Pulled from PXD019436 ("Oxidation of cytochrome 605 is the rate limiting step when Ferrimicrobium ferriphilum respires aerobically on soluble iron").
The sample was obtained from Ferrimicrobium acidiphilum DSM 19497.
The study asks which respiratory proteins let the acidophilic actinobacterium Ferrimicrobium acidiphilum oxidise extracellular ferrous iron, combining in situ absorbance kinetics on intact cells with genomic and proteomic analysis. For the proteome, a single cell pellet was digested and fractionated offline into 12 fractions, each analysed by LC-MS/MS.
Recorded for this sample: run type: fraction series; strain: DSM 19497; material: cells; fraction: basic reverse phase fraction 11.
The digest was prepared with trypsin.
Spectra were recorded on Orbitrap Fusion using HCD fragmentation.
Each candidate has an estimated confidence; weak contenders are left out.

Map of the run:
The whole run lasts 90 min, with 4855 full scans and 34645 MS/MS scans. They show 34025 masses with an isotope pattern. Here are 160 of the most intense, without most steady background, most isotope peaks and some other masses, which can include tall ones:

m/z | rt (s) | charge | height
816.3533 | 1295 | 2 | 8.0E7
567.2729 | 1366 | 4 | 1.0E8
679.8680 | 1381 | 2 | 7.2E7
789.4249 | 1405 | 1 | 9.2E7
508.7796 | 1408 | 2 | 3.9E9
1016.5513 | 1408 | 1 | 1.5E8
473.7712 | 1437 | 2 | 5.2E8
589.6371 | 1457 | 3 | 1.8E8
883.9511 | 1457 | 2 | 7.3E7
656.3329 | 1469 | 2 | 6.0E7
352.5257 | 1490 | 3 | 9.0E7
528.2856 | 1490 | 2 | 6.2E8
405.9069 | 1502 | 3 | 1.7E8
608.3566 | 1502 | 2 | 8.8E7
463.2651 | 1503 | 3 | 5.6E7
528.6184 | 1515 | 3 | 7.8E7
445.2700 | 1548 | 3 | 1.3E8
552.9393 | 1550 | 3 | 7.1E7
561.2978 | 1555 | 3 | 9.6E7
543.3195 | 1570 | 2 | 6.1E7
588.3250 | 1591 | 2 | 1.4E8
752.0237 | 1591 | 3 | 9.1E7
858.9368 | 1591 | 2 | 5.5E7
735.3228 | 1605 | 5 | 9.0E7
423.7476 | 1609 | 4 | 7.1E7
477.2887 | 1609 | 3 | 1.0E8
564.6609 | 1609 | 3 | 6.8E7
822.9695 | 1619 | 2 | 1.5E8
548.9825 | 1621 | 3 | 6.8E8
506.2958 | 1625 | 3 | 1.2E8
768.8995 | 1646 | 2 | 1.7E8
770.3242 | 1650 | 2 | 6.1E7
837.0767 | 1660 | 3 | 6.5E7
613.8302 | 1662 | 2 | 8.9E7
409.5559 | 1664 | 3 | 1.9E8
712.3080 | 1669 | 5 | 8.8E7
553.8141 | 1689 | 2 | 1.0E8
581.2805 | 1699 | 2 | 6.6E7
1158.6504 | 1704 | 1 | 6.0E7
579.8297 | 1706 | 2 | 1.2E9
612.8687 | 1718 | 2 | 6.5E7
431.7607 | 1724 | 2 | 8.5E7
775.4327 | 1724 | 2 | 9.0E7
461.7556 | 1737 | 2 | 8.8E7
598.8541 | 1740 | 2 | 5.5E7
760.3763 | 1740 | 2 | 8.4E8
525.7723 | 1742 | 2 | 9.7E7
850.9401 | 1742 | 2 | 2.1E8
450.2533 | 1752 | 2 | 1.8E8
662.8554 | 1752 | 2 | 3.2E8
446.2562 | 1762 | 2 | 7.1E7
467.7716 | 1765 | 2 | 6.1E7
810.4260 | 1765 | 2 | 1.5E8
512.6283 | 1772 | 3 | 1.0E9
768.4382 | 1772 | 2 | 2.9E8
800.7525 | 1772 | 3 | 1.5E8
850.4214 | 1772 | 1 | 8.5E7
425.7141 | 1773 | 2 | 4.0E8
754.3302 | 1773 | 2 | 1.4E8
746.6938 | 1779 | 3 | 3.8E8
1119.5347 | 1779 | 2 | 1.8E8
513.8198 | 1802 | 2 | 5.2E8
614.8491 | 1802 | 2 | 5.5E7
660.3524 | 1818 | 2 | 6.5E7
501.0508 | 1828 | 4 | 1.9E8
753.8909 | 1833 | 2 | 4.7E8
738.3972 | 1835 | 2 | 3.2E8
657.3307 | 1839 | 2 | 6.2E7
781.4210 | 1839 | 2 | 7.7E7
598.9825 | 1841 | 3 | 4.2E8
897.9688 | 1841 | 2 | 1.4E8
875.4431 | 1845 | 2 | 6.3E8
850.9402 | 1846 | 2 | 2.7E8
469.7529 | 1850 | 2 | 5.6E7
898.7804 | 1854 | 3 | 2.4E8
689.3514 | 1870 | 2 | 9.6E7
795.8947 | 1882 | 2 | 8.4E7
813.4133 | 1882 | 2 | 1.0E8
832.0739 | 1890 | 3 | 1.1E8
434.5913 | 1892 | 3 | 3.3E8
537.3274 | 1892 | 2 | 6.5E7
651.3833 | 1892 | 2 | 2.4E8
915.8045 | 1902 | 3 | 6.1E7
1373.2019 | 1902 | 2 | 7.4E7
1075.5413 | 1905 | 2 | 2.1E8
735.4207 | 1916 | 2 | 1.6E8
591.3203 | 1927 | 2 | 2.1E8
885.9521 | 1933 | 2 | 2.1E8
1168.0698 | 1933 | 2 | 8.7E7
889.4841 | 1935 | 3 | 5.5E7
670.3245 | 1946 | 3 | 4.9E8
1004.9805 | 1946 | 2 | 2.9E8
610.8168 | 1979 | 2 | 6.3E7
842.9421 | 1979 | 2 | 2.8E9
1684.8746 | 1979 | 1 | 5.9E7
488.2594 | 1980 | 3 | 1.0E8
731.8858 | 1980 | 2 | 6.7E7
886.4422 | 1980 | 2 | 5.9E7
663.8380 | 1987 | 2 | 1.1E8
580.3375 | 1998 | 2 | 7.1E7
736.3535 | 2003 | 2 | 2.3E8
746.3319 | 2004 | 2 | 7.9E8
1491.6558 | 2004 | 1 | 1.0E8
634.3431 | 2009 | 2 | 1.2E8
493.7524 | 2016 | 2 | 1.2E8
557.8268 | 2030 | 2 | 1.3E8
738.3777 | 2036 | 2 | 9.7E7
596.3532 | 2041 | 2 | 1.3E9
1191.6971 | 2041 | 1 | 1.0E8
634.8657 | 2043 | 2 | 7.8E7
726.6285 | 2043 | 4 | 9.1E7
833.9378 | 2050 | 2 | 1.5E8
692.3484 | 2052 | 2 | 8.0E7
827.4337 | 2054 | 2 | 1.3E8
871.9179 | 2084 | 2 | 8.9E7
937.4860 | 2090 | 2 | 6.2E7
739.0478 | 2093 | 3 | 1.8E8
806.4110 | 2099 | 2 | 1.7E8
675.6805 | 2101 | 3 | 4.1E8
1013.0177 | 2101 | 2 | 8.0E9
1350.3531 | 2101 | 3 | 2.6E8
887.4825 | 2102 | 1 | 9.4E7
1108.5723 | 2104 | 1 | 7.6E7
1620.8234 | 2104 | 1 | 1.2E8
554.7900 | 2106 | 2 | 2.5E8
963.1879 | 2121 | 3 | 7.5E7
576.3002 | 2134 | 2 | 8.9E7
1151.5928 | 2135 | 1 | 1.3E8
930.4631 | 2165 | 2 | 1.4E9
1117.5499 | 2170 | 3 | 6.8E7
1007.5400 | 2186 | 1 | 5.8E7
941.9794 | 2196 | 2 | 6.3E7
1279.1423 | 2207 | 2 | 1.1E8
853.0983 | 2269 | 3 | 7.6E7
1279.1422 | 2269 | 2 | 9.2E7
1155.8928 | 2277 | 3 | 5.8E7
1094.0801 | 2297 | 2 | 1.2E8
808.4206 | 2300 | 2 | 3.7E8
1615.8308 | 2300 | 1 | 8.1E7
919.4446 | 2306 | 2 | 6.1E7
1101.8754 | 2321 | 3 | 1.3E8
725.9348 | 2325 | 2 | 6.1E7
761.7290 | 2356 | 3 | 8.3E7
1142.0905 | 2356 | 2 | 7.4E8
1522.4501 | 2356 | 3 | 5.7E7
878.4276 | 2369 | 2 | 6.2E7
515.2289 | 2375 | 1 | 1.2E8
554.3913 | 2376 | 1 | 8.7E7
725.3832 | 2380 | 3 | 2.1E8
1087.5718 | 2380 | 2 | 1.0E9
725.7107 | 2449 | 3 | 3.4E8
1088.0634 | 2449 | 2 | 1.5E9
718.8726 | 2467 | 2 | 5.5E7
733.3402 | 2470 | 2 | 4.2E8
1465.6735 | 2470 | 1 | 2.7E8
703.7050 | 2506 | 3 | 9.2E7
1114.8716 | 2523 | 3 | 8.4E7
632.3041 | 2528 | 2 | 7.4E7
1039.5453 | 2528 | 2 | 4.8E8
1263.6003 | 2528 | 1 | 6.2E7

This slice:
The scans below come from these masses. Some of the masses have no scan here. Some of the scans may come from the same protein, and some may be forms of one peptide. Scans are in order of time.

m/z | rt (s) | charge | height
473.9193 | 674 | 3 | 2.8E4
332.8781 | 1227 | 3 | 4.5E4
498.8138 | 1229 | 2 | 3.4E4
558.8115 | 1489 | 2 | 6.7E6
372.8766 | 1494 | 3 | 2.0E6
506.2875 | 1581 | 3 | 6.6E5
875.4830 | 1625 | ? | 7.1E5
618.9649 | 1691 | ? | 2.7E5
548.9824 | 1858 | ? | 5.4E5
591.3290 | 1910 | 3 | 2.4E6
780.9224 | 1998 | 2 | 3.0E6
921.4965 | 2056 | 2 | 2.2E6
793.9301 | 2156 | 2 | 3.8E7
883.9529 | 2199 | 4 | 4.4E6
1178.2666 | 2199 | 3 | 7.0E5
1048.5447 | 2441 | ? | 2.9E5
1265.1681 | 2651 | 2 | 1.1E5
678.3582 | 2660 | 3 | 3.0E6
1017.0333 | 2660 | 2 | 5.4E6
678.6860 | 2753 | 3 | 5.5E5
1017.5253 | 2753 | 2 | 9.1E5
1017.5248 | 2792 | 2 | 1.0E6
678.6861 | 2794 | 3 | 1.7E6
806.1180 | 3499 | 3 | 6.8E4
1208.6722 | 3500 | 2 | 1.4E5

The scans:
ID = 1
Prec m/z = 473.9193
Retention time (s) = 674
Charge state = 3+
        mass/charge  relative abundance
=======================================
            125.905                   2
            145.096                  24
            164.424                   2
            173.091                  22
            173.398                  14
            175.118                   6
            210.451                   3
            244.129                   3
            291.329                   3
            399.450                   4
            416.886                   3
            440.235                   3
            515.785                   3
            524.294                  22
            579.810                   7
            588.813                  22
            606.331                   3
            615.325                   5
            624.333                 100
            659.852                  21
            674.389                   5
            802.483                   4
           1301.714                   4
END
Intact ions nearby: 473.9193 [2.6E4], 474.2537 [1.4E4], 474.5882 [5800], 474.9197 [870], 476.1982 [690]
Plausible peptides:
1. TAAEGSTKEELKR | high, 99%
From: Ribonuclease G (rng, A0A0D8FY37)
Labelled peaks: 145.096 is a2, 173.091 is b2, 175.118 is y1, 244.129 is b3, 440.235 is y12³⁺, 515.785 is y9-NH3²⁺, 524.294 is y9²⁺, 579.810 is y10-H2O²⁺, 588.813 is y10²⁺, 615.325 is y11-H2O²⁺, 624.333 is y11²⁺, 659.852 is y12²⁺, 674.389 is y5, 802.483 is y6

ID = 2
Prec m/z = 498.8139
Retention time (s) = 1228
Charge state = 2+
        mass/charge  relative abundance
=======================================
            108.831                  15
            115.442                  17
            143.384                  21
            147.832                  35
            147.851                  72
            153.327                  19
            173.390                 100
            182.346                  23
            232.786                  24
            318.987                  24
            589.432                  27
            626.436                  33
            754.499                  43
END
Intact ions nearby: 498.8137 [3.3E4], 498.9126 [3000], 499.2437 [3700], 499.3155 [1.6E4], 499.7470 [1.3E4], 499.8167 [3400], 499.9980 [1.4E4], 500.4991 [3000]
Plausible peptides:
1. IEQLLRPK | fairly high, 90%
From: Ribonuclease G (rng, A0A0D8FY37)
Labelled peaks: 626.436 is y5, 754.499 is y6

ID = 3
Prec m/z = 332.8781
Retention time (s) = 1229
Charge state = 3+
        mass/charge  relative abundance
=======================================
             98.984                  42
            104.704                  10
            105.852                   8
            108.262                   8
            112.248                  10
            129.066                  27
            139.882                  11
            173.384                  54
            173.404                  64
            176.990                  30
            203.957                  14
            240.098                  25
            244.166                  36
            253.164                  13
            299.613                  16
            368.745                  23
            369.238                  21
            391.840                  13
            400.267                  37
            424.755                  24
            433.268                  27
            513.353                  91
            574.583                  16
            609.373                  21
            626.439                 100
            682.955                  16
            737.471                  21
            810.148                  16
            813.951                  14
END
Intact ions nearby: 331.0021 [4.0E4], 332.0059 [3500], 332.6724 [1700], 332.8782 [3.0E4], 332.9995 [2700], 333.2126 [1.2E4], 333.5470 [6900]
Plausible peptides:
1. IEQLLRPK | high, 99%
From: Ribonuclease G (rng, A0A0D8FY37)
Labelled peaks: 244.166 is y2, 369.238 is y6-NH3²⁺, 400.267 is y3, 433.268 is y7-H2O²⁺, 513.353 is y4, 626.439 is y5, 737.471 is y6-NH3

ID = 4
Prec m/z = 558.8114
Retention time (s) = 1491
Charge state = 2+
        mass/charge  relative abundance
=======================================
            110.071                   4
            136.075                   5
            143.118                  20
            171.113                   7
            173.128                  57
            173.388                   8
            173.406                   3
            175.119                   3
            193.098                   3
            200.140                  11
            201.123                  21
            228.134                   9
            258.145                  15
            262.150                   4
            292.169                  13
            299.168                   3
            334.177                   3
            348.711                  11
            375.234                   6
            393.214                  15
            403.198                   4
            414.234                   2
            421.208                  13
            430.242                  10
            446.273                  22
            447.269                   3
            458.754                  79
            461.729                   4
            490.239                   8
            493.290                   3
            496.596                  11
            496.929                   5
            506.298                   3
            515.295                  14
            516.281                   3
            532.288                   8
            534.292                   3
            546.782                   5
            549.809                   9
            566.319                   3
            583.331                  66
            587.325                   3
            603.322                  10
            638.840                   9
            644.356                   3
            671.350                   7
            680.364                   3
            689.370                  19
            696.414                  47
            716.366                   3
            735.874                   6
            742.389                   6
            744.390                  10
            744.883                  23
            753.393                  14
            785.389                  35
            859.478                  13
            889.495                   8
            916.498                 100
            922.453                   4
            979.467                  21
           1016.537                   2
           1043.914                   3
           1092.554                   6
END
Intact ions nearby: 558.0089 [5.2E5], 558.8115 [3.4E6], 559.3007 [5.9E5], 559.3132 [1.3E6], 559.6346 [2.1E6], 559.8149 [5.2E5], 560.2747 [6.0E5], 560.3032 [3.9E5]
Plausible peptides:
1. SIGYIHALSR | high, 99%
From: Protoporphyrinogen oxidase (FEAC_01850, A0A0D8FY47)
Labelled peaks: 110.071 is immonium H, 136.075 is immonium Y, 143.118 is internal IG-CO, 171.113 is internal IG, 173.128 is a2, 175.119 is y1, 201.123 is b2, 258.145 is b3, 262.150 is y2, 292.169 is y5²⁺, 334.177 is internal IGY, 348.711 is y6²⁺, 375.234 is y3, 393.214 is a4, 403.198 is b4-H2O, 421.208 is b4, 430.242 is y7²⁺, 446.273 is y4, 458.754 is y8²⁺, 506.298 is a5, 515.295 is y9²⁺, 516.281 is b5-H2O, 534.292 is b5, 549.809 is prec-H2O²⁺, 583.331 is y5, 671.350 is b6, 696.414 is y6, 742.389 is b7, 859.478 is y7, 916.498 is y8

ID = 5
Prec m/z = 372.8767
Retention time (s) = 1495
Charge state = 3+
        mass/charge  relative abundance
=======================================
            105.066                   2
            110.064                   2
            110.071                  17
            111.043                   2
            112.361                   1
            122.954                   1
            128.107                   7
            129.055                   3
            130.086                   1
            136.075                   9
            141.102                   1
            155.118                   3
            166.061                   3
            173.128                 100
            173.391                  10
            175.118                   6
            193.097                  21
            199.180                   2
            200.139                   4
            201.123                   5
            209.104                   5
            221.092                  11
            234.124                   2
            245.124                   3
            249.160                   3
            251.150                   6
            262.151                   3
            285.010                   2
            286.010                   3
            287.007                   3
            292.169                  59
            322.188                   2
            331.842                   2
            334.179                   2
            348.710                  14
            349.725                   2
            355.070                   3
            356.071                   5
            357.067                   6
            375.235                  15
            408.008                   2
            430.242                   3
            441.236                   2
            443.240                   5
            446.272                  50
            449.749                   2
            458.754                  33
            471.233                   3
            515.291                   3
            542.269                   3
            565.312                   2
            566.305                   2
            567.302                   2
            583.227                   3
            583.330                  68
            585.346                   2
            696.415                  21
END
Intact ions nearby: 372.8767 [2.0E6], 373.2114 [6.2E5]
The same neutral mass as scan 4, in a different charge state and at about the same time. Recurring here: that scan's y4, y5, y5²⁺, y6, y6²⁺, y7²⁺, y8²⁺ and y9²⁺.
Plausible peptides:
1. SIGYIHALSR | high, 99%
From: Protoporphyrinogen oxidase (FEAC_01850, A0A0D8FY47)
Labelled peaks: 110.071 is immonium H, 136.075 is immonium Y, 173.128 is a2, 175.118 is y1, 193.097 is internal GY-CO, 201.123 is b2, 209.104 is internal HA, 221.092 is internal GY, 245.124 is y2-NH3, 251.150 is internal IH, 262.151 is y2, 292.169 is y5²⁺, 322.188 is internal IHA, 348.710 is y6²⁺, 375.235 is y3, 430.242 is y7²⁺, 446.272 is y4, 449.749 is y8-H2O²⁺, 458.754 is y8²⁺, 471.233 is internal GYIH, 515.291 is y9²⁺, 566.305 is y5-NH3, 583.330 is y5, 696.415 is y6

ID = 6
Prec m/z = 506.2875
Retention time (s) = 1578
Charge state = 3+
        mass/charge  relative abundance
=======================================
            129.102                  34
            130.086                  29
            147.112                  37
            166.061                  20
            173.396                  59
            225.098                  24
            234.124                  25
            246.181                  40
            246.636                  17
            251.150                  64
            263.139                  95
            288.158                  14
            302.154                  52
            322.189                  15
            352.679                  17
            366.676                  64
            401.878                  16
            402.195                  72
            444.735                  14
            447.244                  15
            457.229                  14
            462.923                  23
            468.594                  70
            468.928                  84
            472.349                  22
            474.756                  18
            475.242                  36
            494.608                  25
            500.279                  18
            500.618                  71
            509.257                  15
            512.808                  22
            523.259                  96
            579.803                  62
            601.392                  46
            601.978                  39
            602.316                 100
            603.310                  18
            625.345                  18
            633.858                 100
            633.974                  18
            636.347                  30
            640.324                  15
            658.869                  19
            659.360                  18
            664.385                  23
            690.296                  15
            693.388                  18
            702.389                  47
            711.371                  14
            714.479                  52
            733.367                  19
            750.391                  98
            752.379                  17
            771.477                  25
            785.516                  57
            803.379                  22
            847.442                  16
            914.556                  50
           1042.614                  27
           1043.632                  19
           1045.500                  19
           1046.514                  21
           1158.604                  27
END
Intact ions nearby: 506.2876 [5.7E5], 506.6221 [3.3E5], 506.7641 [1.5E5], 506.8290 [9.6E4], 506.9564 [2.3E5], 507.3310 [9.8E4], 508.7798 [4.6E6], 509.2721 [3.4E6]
Plausible peptides:
1. LHSHQEALELLVK | high, 99%
From: Enolase (eno, A0A0D8FVC8)
Labelled peaks: 129.102 is y1-H2O, 130.086 is y1-NH3, 147.112 is y1, 225.098 is internal HS, 246.181 is y2, 251.150 is b2, 302.154 is b5²⁺, 366.676 is b6²⁺, 402.195 is b7²⁺, 447.244 is a4, 457.229 is b4-H2O, 468.594 is y12³⁺, 468.928 is y12³⁺+i, 472.349 is y4, 475.242 is b4, 500.279 is prec-H2O³⁺, 500.618 is prec-NH3³⁺, 512.808 is y9-H2O²⁺, 523.259 is b9²⁺, 579.803 is b10²⁺, 601.392 is y5, 603.310 is b5, 625.345 is y11-NH3²⁺, 633.858 is y11²⁺, 636.347 is b11²⁺, 693.388 is y12-H2O²⁺, 702.389 is y12²⁺, 714.479 is y6, 785.516 is y7, 803.379 is b7, 914.556 is y8, 1042.614 is y9, 1045.500 is b9, 1158.604 is b10

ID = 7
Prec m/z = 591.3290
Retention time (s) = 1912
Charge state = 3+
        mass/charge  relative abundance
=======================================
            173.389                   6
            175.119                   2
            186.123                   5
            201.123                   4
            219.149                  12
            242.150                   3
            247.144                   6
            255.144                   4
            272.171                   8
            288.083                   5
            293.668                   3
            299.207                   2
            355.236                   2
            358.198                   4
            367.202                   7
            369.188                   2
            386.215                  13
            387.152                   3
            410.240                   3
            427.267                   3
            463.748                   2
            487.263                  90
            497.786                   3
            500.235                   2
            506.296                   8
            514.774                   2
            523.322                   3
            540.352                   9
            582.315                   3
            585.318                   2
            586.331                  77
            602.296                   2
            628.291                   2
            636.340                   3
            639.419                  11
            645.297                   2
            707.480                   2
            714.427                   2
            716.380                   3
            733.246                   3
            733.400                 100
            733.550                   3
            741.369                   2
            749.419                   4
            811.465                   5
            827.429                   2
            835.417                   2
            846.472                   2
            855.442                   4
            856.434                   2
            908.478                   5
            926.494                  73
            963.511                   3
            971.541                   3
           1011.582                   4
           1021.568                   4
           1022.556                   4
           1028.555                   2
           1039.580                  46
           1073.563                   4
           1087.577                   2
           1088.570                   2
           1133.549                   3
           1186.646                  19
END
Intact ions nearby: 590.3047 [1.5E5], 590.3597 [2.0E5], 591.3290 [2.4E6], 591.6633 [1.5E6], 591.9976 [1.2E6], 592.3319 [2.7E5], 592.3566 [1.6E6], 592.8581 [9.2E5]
Plausible peptides:
1. GKIQIVGDDIFVTNPR | high, 99%
From: Enolase (eno, A0A0D8FVC8)
Labelled peaks: 175.119 is y1, 186.123 is b2, 201.123 is internal VT, 219.149 is internal FV-CO, 242.150 is internal IQ, 247.144 is internal FV, 255.144 is y2-NH3, 272.171 is y2, 288.083 is internal GDD, 293.668 is y5²⁺, 299.207 is b3, 355.236 is internal IQI, 358.198 is y6-H2O²⁺, 367.202 is y6²⁺, 369.188 is y3-NH3, 386.215 is y3, 387.152 is internal VGDD, 410.240 is b4-NH3, 427.267 is b4, 463.748 is b9²⁺, 487.263 is y4, 523.322 is b5-NH3, 540.352 is b5, 585.318 is prec-H2O³⁺, 586.331 is y5, 639.419 is b6, 716.380 is y6-NH3, 733.400 is y6, 811.465 is b8, 846.472 is y7, 908.478 is b9-H2O, 926.494 is b9, 1011.582 is a10, 1021.568 is b10-H2O, 1022.556 is b10-NH3, 1039.580 is b10, 1133.549 is y10, 1186.646 is b11

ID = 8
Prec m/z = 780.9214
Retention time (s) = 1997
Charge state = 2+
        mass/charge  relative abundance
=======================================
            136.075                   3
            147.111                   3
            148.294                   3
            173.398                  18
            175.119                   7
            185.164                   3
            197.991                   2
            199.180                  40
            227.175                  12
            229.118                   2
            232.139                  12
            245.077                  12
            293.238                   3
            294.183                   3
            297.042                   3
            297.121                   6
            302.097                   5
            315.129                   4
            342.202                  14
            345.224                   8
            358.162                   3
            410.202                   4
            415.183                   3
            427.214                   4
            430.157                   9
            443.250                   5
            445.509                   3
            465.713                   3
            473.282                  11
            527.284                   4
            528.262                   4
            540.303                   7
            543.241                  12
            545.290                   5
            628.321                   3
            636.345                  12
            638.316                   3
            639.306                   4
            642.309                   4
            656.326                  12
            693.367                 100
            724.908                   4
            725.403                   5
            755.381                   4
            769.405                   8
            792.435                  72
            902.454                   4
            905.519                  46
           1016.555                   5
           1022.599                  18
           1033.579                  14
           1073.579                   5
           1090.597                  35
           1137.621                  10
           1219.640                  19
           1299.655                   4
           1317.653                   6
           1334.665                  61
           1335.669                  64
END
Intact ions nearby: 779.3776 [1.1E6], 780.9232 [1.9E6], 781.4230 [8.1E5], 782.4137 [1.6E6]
Plausible peptides:
1. LIDEGQLVGYQIGR | high, 99%
From: Helix-turn-helix domain protein (FEAC_22720, A0A0D8FRT4)
Labelled peaks: 136.075 is immonium Y, 175.119 is y1, 199.180 is a2, 227.175 is b2, 229.118 is internal ID, 232.139 is y2, 245.077 is internal DE, 297.121 is internal EGQ-H2O, 302.097 is internal DEG, 315.129 is internal EGQ, 342.202 is b3, 345.224 is y3, 358.162 is internal IDE, 415.183 is internal IDEG, 430.157 is internal DEGQ, 473.282 is y4, 528.262 is b5, 636.345 is y5, 638.316 is b6-H2O, 656.326 is b6, 693.367 is y6, 769.405 is b7, 792.435 is y7, 905.519 is y8, 1016.555 is y9-NH3, 1033.579 is y9, 1073.579 is y10-NH3, 1090.597 is y10, 1219.640 is y11, 1334.665 is y12, 1335.669 is y12+i

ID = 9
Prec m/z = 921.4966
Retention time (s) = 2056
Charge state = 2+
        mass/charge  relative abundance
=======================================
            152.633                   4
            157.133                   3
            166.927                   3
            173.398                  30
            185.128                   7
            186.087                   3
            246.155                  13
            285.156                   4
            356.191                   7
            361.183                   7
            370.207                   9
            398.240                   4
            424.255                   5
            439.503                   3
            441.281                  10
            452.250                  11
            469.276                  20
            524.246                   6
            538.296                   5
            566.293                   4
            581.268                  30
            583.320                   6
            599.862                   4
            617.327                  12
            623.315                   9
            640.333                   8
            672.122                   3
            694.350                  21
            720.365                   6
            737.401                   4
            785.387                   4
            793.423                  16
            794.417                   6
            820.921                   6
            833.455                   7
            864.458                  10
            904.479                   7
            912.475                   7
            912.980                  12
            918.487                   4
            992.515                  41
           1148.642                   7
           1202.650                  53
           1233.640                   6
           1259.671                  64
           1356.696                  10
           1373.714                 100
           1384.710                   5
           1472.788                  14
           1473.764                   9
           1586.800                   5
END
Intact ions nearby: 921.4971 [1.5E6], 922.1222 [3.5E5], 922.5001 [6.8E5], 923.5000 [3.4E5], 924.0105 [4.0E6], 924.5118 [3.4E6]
Plausible peptides:
1. AIANVNGPIAGAVIGYDAR | high, 99%
From: Enolase (eno, A0A0D8FVC8)
Labelled peaks: 157.133 is a2, 185.128 is b2, 186.087 is internal AN, 246.155 is y2, 285.156 is internal ANV, 361.183 is y3, 370.207 is b4, 398.240 is internal IANV, 441.281 is a5, 452.250 is b5-NH3, 469.276 is b5, 524.246 is y4, 566.293 is b6-NH3, 581.268 is y5, 583.320 is b6, 623.315 is b7-NH3, 694.350 is y6, 720.365 is b8-NH3, 737.401 is b8, 793.423 is y7, 820.921 is y17-NH3²⁺, 833.455 is b9-NH3, 864.458 is y8, 904.479 is b10-NH3, 912.980 is prec-NH3²⁺, 992.515 is y10, 1148.642 is b13, 1202.650 is y12, 1259.671 is y13, 1356.696 is y14-NH3, 1373.714 is y14, 1472.788 is y15

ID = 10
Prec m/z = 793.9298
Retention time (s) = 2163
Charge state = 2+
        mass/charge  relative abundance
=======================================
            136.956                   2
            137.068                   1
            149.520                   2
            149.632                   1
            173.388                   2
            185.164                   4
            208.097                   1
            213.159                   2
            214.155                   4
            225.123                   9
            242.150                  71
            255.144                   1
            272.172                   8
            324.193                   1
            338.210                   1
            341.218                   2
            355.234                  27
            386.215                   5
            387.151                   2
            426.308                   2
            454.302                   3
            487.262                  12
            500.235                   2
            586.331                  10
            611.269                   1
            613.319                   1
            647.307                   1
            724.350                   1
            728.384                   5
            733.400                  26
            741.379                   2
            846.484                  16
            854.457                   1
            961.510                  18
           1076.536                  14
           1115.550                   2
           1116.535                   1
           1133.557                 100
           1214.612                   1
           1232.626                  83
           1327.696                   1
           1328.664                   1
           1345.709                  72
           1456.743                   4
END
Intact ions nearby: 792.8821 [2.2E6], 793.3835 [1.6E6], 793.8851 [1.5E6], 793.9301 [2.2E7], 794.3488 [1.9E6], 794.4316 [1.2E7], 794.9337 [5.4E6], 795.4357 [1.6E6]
Compared with scan 7, this peptide measures about 185.12 Da lighter. Recurring here: scan 7's y2, y3, y4, y5, y6, y7 and y10. Moved by the same mass: scan 7's b4 to 242.150 (b2 here), b5 to 355.234 (b3 here), b6 to 454.302 (b4 here), b9 to 741.379 (b7 here), b10 to 854.457 (b8 here).
Plausible peptides:
1. IQIVGDDIFVTNPR | high, 99%
From: Enolase (eno, A0A0D8FVC8)
Labelled peaks: 185.164 is internal IV-CO, 213.159 is internal IV, 214.155 is a2, 225.123 is b2-NH3, 242.150 is b2, 255.144 is y2-NH3, 272.172 is y2, 338.210 is b3-NH3, 341.218 is internal QIV, 355.234 is b3, 386.215 is y3, 387.151 is internal VGDD, 426.308 is a4, 454.302 is b4, 487.262 is y4, 586.331 is y5, 724.350 is b7-NH3, 728.384 is y13-H2O²⁺, 733.400 is y6, 741.379 is b7, 846.484 is y7, 854.457 is b8, 961.510 is y8, 1076.536 is y9, 1115.550 is y10-H2O, 1116.535 is y10-NH3, 1133.557 is y10, 1214.612 is y11-H2O, 1232.626 is y11, 1327.696 is y12-H2O, 1345.709 is y12, 1456.743 is y13-NH3

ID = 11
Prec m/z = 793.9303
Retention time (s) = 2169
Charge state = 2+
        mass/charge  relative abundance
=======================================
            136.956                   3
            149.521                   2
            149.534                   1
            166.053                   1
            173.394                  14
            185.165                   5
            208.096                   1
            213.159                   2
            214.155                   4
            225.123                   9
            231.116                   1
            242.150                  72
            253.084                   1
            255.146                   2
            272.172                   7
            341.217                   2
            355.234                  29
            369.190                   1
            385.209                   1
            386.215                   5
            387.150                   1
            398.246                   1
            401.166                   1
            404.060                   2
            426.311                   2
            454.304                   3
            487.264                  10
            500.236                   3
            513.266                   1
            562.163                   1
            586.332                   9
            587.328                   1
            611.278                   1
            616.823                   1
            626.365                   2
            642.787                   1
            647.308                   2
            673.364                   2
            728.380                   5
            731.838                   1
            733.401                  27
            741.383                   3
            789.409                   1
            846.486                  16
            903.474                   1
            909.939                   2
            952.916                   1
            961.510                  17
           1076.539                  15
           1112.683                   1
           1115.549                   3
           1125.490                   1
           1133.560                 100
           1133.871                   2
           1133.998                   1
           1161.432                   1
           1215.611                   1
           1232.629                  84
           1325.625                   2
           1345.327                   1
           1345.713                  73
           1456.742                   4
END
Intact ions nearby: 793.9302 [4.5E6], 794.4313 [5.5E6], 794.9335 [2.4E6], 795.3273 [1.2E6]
The same precursor as scan 10 and at about the same time. Recurring here: scan 10's y5, y6, y7, y8, y9, y10, y11 and y12.
Plausible peptides:
1. IQIVGDDIFVTNPR | high, 99%
From: Enolase (eno, A0A0D8FVC8)
Labelled peaks: 185.165 is internal IV-CO, 213.159 is internal IV, 214.155 is a2, 225.123 is b2-NH3, 242.150 is b2, 255.146 is y2-NH3, 272.172 is y2, 341.217 is internal QIV, 355.234 is b3, 369.190 is y3-NH3, 385.209 is internal IVGD, 386.215 is y3, 387.150 is internal VGDD, 401.166 is internal GDDI, 426.311 is a4, 454.304 is b4, 487.264 is y4, 586.332 is y5, 616.823 is y11²⁺, 673.364 is y12²⁺, 728.380 is y13-H2O²⁺, 733.401 is y6, 741.383 is b7, 846.486 is y7, 961.510 is y8, 1076.539 is y9, 1115.549 is y10-H2O, 1133.560 is y10, 1215.611 is y11-NH3, 1232.629 is y11, 1345.713 is y12, 1456.742 is y13-NH3

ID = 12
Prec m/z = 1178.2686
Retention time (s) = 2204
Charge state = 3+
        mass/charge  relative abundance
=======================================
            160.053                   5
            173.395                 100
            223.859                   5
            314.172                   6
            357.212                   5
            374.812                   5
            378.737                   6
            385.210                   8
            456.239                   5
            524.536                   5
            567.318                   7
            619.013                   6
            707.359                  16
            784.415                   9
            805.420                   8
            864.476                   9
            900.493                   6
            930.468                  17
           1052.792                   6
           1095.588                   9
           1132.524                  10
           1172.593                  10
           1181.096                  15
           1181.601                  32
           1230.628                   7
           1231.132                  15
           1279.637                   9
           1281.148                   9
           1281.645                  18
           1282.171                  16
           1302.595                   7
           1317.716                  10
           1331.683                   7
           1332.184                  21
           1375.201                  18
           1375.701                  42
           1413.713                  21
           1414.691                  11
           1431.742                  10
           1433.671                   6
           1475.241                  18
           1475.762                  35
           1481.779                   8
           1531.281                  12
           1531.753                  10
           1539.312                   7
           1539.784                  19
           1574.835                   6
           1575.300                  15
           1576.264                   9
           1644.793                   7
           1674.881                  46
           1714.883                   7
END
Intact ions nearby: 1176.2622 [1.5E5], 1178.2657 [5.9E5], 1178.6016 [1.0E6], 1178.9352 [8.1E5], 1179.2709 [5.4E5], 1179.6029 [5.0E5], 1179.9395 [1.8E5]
Plausible peptides:
1. AELAAQSLSTTVGDEGGFAPNLHSHQEALELLVK | fairly high, 90%
From: Enolase (eno, A0A0D8FVC8)
Labelled peaks: 314.172 is b3, 357.212 is a4, 385.210 is b4, 456.239 is b5, 784.415 is b8, 864.476 is y15²⁺, 1172.593 is b12, 1181.096 is y22²⁺, 1181.601 is y22²⁺+i, 1230.628 is y23²⁺, 1231.132 is y23²⁺+i, 1281.148 is y24²⁺, 1281.645 is y24²⁺+i, 1331.683 is y25²⁺, 1332.184 is y25²⁺+i, 1375.201 is y26²⁺, 1375.701 is y26²⁺+i, 1431.742 is y27²⁺, 1475.241 is y28²⁺

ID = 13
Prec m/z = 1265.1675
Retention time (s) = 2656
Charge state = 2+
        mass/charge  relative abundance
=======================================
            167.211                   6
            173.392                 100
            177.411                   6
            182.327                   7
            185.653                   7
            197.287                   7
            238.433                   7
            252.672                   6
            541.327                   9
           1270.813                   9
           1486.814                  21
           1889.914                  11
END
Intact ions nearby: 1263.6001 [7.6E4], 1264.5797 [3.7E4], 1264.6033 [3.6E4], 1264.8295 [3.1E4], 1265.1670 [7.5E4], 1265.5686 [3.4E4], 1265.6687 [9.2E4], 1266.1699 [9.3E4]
Plausible peptides:
1. TALALAVNC[+57.0215]EPENLEFIELGVVK | low, 60%
2. other | low, 40%
From: Protoporphyrinogen oxidase (FEAC_01850, A0A0D8FY47), if the peptide is right
Labelled peaks: 541.327 is b6, 1486.814 is y13, 1889.914 is y16

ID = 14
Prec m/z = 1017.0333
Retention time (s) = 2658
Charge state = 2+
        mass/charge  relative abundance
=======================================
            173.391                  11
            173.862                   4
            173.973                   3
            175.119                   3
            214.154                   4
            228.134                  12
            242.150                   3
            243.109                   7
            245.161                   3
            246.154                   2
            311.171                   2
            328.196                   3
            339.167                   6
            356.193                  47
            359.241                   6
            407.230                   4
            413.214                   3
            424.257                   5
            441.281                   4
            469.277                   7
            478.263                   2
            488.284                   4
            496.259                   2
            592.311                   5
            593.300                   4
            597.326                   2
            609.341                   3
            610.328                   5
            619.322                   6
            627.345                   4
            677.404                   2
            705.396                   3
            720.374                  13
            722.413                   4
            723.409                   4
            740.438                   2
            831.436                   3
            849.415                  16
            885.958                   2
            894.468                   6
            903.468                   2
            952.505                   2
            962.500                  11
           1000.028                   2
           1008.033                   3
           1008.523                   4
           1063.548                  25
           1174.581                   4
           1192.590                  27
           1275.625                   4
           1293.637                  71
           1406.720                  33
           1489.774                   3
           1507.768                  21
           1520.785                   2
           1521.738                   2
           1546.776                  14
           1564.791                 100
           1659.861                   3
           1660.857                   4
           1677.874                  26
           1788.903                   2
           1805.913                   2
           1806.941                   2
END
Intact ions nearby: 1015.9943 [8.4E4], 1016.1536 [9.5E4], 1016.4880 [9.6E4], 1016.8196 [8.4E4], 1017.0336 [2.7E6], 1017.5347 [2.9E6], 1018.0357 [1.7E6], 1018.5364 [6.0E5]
Plausible peptides:
1. LNQIGTLTETLETMELAR | high, 99%
From: Enolase (eno, A0A0D8FVC8)
Labelled peaks: 175.119 is y1, 214.154 is internal QI-CO, 228.134 is b2, 242.150 is internal QI, 243.109 is internal NQ, 246.154 is y2, 328.196 is a3, 339.167 is b3-NH3, 356.193 is b3, 359.241 is y3, 413.214 is internal NQIG, 441.281 is a4, 469.277 is b4, 488.284 is y4, 609.341 is b6-H2O, 619.322 is y5, 627.345 is b6, 720.374 is y6, 722.413 is b7-H2O, 723.409 is b7-NH3, 740.438 is b7, 849.415 is y7, 894.468 is y16-H2O²⁺, 903.468 is y16²⁺, 952.505 is b9-H2O, 962.500 is y8, 1008.033 is prec-H2O²⁺, 1008.523 is prec-NH3²⁺, 1063.548 is y9, 1174.581 is y10-H2O, 1192.590 is y10, 1275.625 is y11-H2O, 1293.637 is y11, 1406.720 is y12, 1507.768 is y13, 1546.776 is y14-H2O, 1564.791 is y14, 1659.861 is y15-H2O, 1660.857 is y15-NH3, 1677.874 is y15, 1788.903 is y16-NH3

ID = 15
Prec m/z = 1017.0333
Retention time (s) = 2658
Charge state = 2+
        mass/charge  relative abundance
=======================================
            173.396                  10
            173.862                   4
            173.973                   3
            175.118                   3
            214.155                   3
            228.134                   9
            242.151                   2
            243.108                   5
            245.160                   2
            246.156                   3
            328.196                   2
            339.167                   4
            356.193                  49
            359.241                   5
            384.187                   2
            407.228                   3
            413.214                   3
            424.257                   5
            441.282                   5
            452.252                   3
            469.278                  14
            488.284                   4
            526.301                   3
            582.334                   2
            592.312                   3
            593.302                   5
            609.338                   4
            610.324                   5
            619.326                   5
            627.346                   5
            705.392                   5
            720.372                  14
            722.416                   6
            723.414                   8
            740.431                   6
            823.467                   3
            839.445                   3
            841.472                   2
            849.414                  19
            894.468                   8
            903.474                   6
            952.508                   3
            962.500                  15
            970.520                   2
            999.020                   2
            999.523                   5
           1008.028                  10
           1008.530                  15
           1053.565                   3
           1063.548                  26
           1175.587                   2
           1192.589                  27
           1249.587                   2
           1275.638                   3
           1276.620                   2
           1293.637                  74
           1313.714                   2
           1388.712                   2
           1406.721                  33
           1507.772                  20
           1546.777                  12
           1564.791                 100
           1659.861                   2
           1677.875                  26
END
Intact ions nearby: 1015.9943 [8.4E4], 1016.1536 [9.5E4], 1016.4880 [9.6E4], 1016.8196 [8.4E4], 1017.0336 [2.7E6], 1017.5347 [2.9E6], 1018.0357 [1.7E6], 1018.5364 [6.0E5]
The same precursor as scan 14 and at about the same time. Recurring here: that scan's y9, y10, y11, y12, y13, y14, y15 and y16²⁺.
Plausible peptides:
1. LNQIGTLTETLETMELAR | high, 99%
From: Enolase (eno, A0A0D8FVC8)
Labelled peaks: 175.118 is y1, 214.155 is internal QI-CO, 228.134 is b2, 242.151 is internal QI, 243.108 is internal NQ, 246.156 is y2, 328.196 is a3, 339.167 is b3-NH3, 356.193 is b3, 359.241 is y3, 413.214 is internal NQIG, 441.282 is a4, 452.252 is b4-NH3, 469.278 is b4, 488.284 is y4, 526.301 is b5, 609.338 is b6-H2O, 610.324 is b6-NH3, 619.326 is y5, 627.346 is b6, 720.372 is y6, 722.416 is b7-H2O, 740.431 is b7, 823.467 is b8-H2O, 839.445 is y15²⁺, 841.472 is b8, 849.414 is y7, 894.468 is y16-H2O²⁺, 903.474 is y16²⁺, 952.508 is b9-H2O, 962.500 is y8, 970.520 is b9, 1008.028 is prec-H2O²⁺, 1008.530 is prec-NH3²⁺, 1053.565 is b10-H2O, 1063.548 is y9, 1192.589 is y10, 1275.638 is y11-H2O, 1276.620 is y11-NH3, 1293.637 is y11, 1388.712 is y12-H2O, 1406.721 is y12, 1507.772 is y13, 1546.777 is y14-H2O, 1564.791 is y14, 1659.861 is y15-H2O, 1677.875 is y15

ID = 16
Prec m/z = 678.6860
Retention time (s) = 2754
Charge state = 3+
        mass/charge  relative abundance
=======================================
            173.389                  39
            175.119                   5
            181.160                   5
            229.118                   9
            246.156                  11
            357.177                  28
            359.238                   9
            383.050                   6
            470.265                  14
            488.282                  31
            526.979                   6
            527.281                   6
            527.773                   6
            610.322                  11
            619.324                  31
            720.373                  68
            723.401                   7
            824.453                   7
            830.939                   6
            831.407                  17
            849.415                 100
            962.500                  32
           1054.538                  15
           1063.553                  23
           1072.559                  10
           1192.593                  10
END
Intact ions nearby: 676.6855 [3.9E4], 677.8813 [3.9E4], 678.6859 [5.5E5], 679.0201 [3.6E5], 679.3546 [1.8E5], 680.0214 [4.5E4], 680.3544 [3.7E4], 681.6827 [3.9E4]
Against scan 14, the neutral mass is about 0.98 Da heavier. The peaks in common include that scan's y3, y4, y5, y6, y7, y8, y9 and y10. Moved by the same mass: scan 14's b2 to 229.118, b3 to 357.177, b4 to 470.265.
Plausible peptides:
1. LN[+0.9840]QIGTLTETLETMELAR | fairly high, 90%
From: Enolase (eno, A0A0D8FVC8)
Labelled peaks: 175.119 is y1, 229.118 is b2, 246.156 is y2, 357.177 is b3, 359.238 is y3, 470.265 is b4, 488.282 is y4, 527.281 is b5, 610.322 is b6-H2O, 619.324 is y5, 720.373 is y6, 723.401 is b7-H2O, 824.453 is b8-H2O, 830.939 is y15-NH3²⁺, 831.407 is y7-H2O, 849.415 is y7, 962.500 is y8, 1054.538 is b10-H2O, 1063.553 is y9, 1072.559 is b10, 1192.593 is y10

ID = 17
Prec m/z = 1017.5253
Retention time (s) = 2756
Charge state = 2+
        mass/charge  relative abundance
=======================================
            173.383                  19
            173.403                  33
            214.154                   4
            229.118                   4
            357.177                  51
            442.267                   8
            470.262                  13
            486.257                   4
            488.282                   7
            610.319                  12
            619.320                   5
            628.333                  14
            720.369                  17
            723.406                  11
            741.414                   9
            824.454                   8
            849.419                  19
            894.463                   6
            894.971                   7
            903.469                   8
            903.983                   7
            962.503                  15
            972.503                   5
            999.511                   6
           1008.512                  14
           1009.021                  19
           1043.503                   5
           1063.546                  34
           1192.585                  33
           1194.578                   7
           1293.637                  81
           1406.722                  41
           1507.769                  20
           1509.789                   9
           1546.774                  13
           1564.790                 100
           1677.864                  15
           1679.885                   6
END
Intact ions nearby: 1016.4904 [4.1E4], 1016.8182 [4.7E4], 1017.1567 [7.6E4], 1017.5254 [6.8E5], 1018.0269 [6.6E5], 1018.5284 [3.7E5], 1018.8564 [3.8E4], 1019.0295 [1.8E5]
Same neutral mass as scan 16, in a different charge state and at about the same time. Shared peaks include scan 16's b4, y4, y5, y6, y7, y8, y9 and y10.
Plausible peptides:
1. LN[+0.9840]QIGTLTETLETMELAR | fairly high, 95%
From: Enolase (eno, A0A0D8FVC8)
Labelled peaks: 229.118 is b2, 357.177 is b3, 442.267 is a4, 470.262 is b4, 488.282 is y4, 610.319 is b6-H2O, 619.320 is y5, 628.333 is b6, 720.369 is y6, 723.406 is b7-H2O, 741.414 is b7, 824.454 is b8-H2O, 849.419 is y7, 894.463 is y16-H2O²⁺, 894.971 is y16-NH3²⁺, 903.469 is y16²⁺, 962.503 is y8, 1008.512 is prec-H2O²⁺, 1009.021 is prec-NH3²⁺, 1063.546 is y9, 1192.585 is y10, 1293.637 is y11, 1406.722 is y12, 1507.769 is y13, 1546.774 is b14, 1564.790 is y14, 1677.864 is y15

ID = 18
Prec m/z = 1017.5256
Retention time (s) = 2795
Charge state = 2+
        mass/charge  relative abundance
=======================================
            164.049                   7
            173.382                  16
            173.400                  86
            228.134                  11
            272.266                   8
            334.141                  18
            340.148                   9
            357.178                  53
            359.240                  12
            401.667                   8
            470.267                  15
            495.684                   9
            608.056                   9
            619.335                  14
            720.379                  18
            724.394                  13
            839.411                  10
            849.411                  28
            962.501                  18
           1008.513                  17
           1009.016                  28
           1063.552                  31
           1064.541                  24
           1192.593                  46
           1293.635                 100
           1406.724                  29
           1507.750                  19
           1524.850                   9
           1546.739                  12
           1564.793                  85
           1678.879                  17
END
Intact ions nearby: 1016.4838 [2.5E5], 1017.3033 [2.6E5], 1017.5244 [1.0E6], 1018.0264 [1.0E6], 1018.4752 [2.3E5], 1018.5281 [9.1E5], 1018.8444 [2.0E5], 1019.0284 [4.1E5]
Same neutral mass as scan 16, at another charge. A modification may sit on another residue here, which would move the fragments between the two sites. Shared peaks include scan 16's b4, y3, y5, y6, y7, y8, y9 and y10.
Plausible peptides:
1. LNQ[+0.9840]IGTLTETLETMELAR | fairly high, 85%
2. LN[+0.9840]QIGTLTETLETMELAR | very low, 10%
The fragments leave the site open.
From: Enolase (eno, A0A0D8FVC8)
Labelled peaks (top candidate): 228.134 is b2, 340.148 is b3-NH3, 357.178 is b3, 359.240 is y3, 470.267 is b4, 619.335 is y5, 720.379 is y6, 724.394 is b7-NH3, 849.411 is y7, 962.501 is y8, 1008.513 is prec-H2O²⁺, 1009.016 is prec-NH3²⁺, 1063.552 is y9, 1192.593 is y10, 1293.635 is y11, 1406.724 is y12, 1507.750 is y13, 1546.739 is b14, 1564.793 is y14

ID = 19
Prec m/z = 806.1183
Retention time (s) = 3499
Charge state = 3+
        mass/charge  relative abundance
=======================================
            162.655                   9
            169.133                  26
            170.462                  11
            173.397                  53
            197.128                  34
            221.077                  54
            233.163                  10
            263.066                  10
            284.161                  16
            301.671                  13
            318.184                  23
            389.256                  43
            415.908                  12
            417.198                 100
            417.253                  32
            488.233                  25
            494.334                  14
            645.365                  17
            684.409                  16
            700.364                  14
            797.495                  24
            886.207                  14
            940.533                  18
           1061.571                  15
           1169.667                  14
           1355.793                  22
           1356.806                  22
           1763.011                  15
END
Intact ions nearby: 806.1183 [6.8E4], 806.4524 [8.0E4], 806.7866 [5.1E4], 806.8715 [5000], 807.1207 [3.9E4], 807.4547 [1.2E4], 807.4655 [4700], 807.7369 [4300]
Plausible peptides:
1. LFGVPAVLLTSLGSPIYTVAPVSD | fairly high, 90%
From: Protoporphyrinogen oxidase (FEAC_01850, A0A0D8FY47)
Labelled peaks: 169.133 is internal VP-CO, 197.128 is internal VP, 221.077 is y2, 233.163 is a2, 284.161 is internal PVS, 318.184 is b3, 389.256 is a4, 417.198 is y4, 417.253 is b4, 488.233 is y5, 494.334 is internal PAVLL, 645.365 is internal PIYTVA, 684.409 is b7, 797.495 is b8, 1061.571 is y10, 1355.793 is b14, 1356.806 is b14+i

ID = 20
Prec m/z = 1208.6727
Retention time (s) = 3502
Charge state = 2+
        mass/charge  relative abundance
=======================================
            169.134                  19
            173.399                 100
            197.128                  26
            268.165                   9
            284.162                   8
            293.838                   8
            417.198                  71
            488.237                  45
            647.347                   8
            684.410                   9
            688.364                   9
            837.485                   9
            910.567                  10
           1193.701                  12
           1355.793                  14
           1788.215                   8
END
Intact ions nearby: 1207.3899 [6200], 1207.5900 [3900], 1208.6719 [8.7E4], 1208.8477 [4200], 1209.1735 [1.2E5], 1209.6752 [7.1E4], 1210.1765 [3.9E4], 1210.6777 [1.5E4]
Same neutral mass as scan 19, at another charge and at about the same time. The peaks in common include that scan's b7, b14, y4 and y5.
Plausible peptides:
1. LFGVPAVLLTSLGSPIYTVAPVSD | fairly high, 90%
From: Protoporphyrinogen oxidase (FEAC_01850, A0A0D8FY47)
Labelled peaks: 169.134 is internal VP-CO, 197.128 is internal VP, 268.165 is internal VPA, 284.162 is internal PVS, 417.198 is y4, 488.237 is y5, 684.410 is b7, 910.567 is b9, 1355.793 is b14

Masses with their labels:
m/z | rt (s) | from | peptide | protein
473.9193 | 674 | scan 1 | TAAEGSTKEELKR | rng
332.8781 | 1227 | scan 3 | IEQLLRPK | rng
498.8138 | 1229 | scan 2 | IEQLLRPK | rng
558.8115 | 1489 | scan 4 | SIGYIHALSR | Protoporphyrinogen oxidase (A0A0D8FY47)
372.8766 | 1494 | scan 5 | SIGYIHALSR | Protoporphyrinogen oxidase (A0A0D8FY47)
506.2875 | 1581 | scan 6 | LHSHQEALELLVK | eno
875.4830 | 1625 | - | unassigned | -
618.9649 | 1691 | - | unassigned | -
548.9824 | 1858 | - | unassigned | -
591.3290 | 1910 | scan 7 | GKIQIVGDDIFVTNPR | eno
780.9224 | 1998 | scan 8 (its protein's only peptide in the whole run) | LIDEGQLVGYQIGR | Helix-turn-helix domain protein (A0A0D8FRT4) (rests on one peptide)
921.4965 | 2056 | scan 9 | AIANVNGPIAGAVIGYDAR | eno
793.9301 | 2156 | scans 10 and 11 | IQIVGDDIFVTNPR | eno
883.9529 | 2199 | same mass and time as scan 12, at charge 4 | AELAAQSLSTTVGDEGGFAPNLHSHQEALELLVK | eno
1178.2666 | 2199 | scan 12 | AELAAQSLSTTVGDEGGFAPNLHSHQEALELLVK | eno
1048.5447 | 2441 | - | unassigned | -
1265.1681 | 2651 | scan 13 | TALALAVNC[+57.0215]EPENLEFIELGVVK (uncertain) | Protoporphyrinogen oxidase (A0A0D8FY47), if the peptide is right
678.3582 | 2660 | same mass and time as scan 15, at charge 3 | LNQIGTLTETLETMELAR | eno
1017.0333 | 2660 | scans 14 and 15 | LNQIGTLTETLETMELAR | eno
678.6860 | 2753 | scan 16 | LN[+0.9840]QIGTLTETLETMELAR | eno
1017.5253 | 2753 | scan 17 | LN[+0.9840]QIGTLTETLETMELAR | eno
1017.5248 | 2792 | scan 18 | LNQ[+0.9840]IGTLTETLETMELAR (site uncertain) | eno
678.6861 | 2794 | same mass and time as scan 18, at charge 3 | LNQ[+0.9840]IGTLTETLETMELAR (site uncertain) | eno
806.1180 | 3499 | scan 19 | LFGVPAVLLTSLGSPIYTVAPVSD | Protoporphyrinogen oxidase (A0A0D8FY47)
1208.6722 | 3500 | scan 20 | LFGVPAVLLTSLGSPIYTVAPVSD | Protoporphyrinogen oxidase (A0A0D8FY47)

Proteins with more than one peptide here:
- Scans 1, 2 and 3: 2 peptides of Ribonuclease G (rng, A0A0D8FY37). These scans cover residues 191-198 and 269-281 of its 521 residues.
- Scans 4, 5, 19 and 20: 2 peptides of Protoporphyrinogen oxidase (FEAC_01850, A0A0D8FY47). These scans cover residues 255-264 and 267-290 of its 400 residues. Scan 13 may belong here too.
- Scans 6, 7, 9, 10, 11, 12, 14, 15, 16, 17 and 18: 6 peptides of Enolase (eno, A0A0D8FVC8). These scans cover residues 70-88, 194-227, 308-323 and 341-358 of its 428 residues.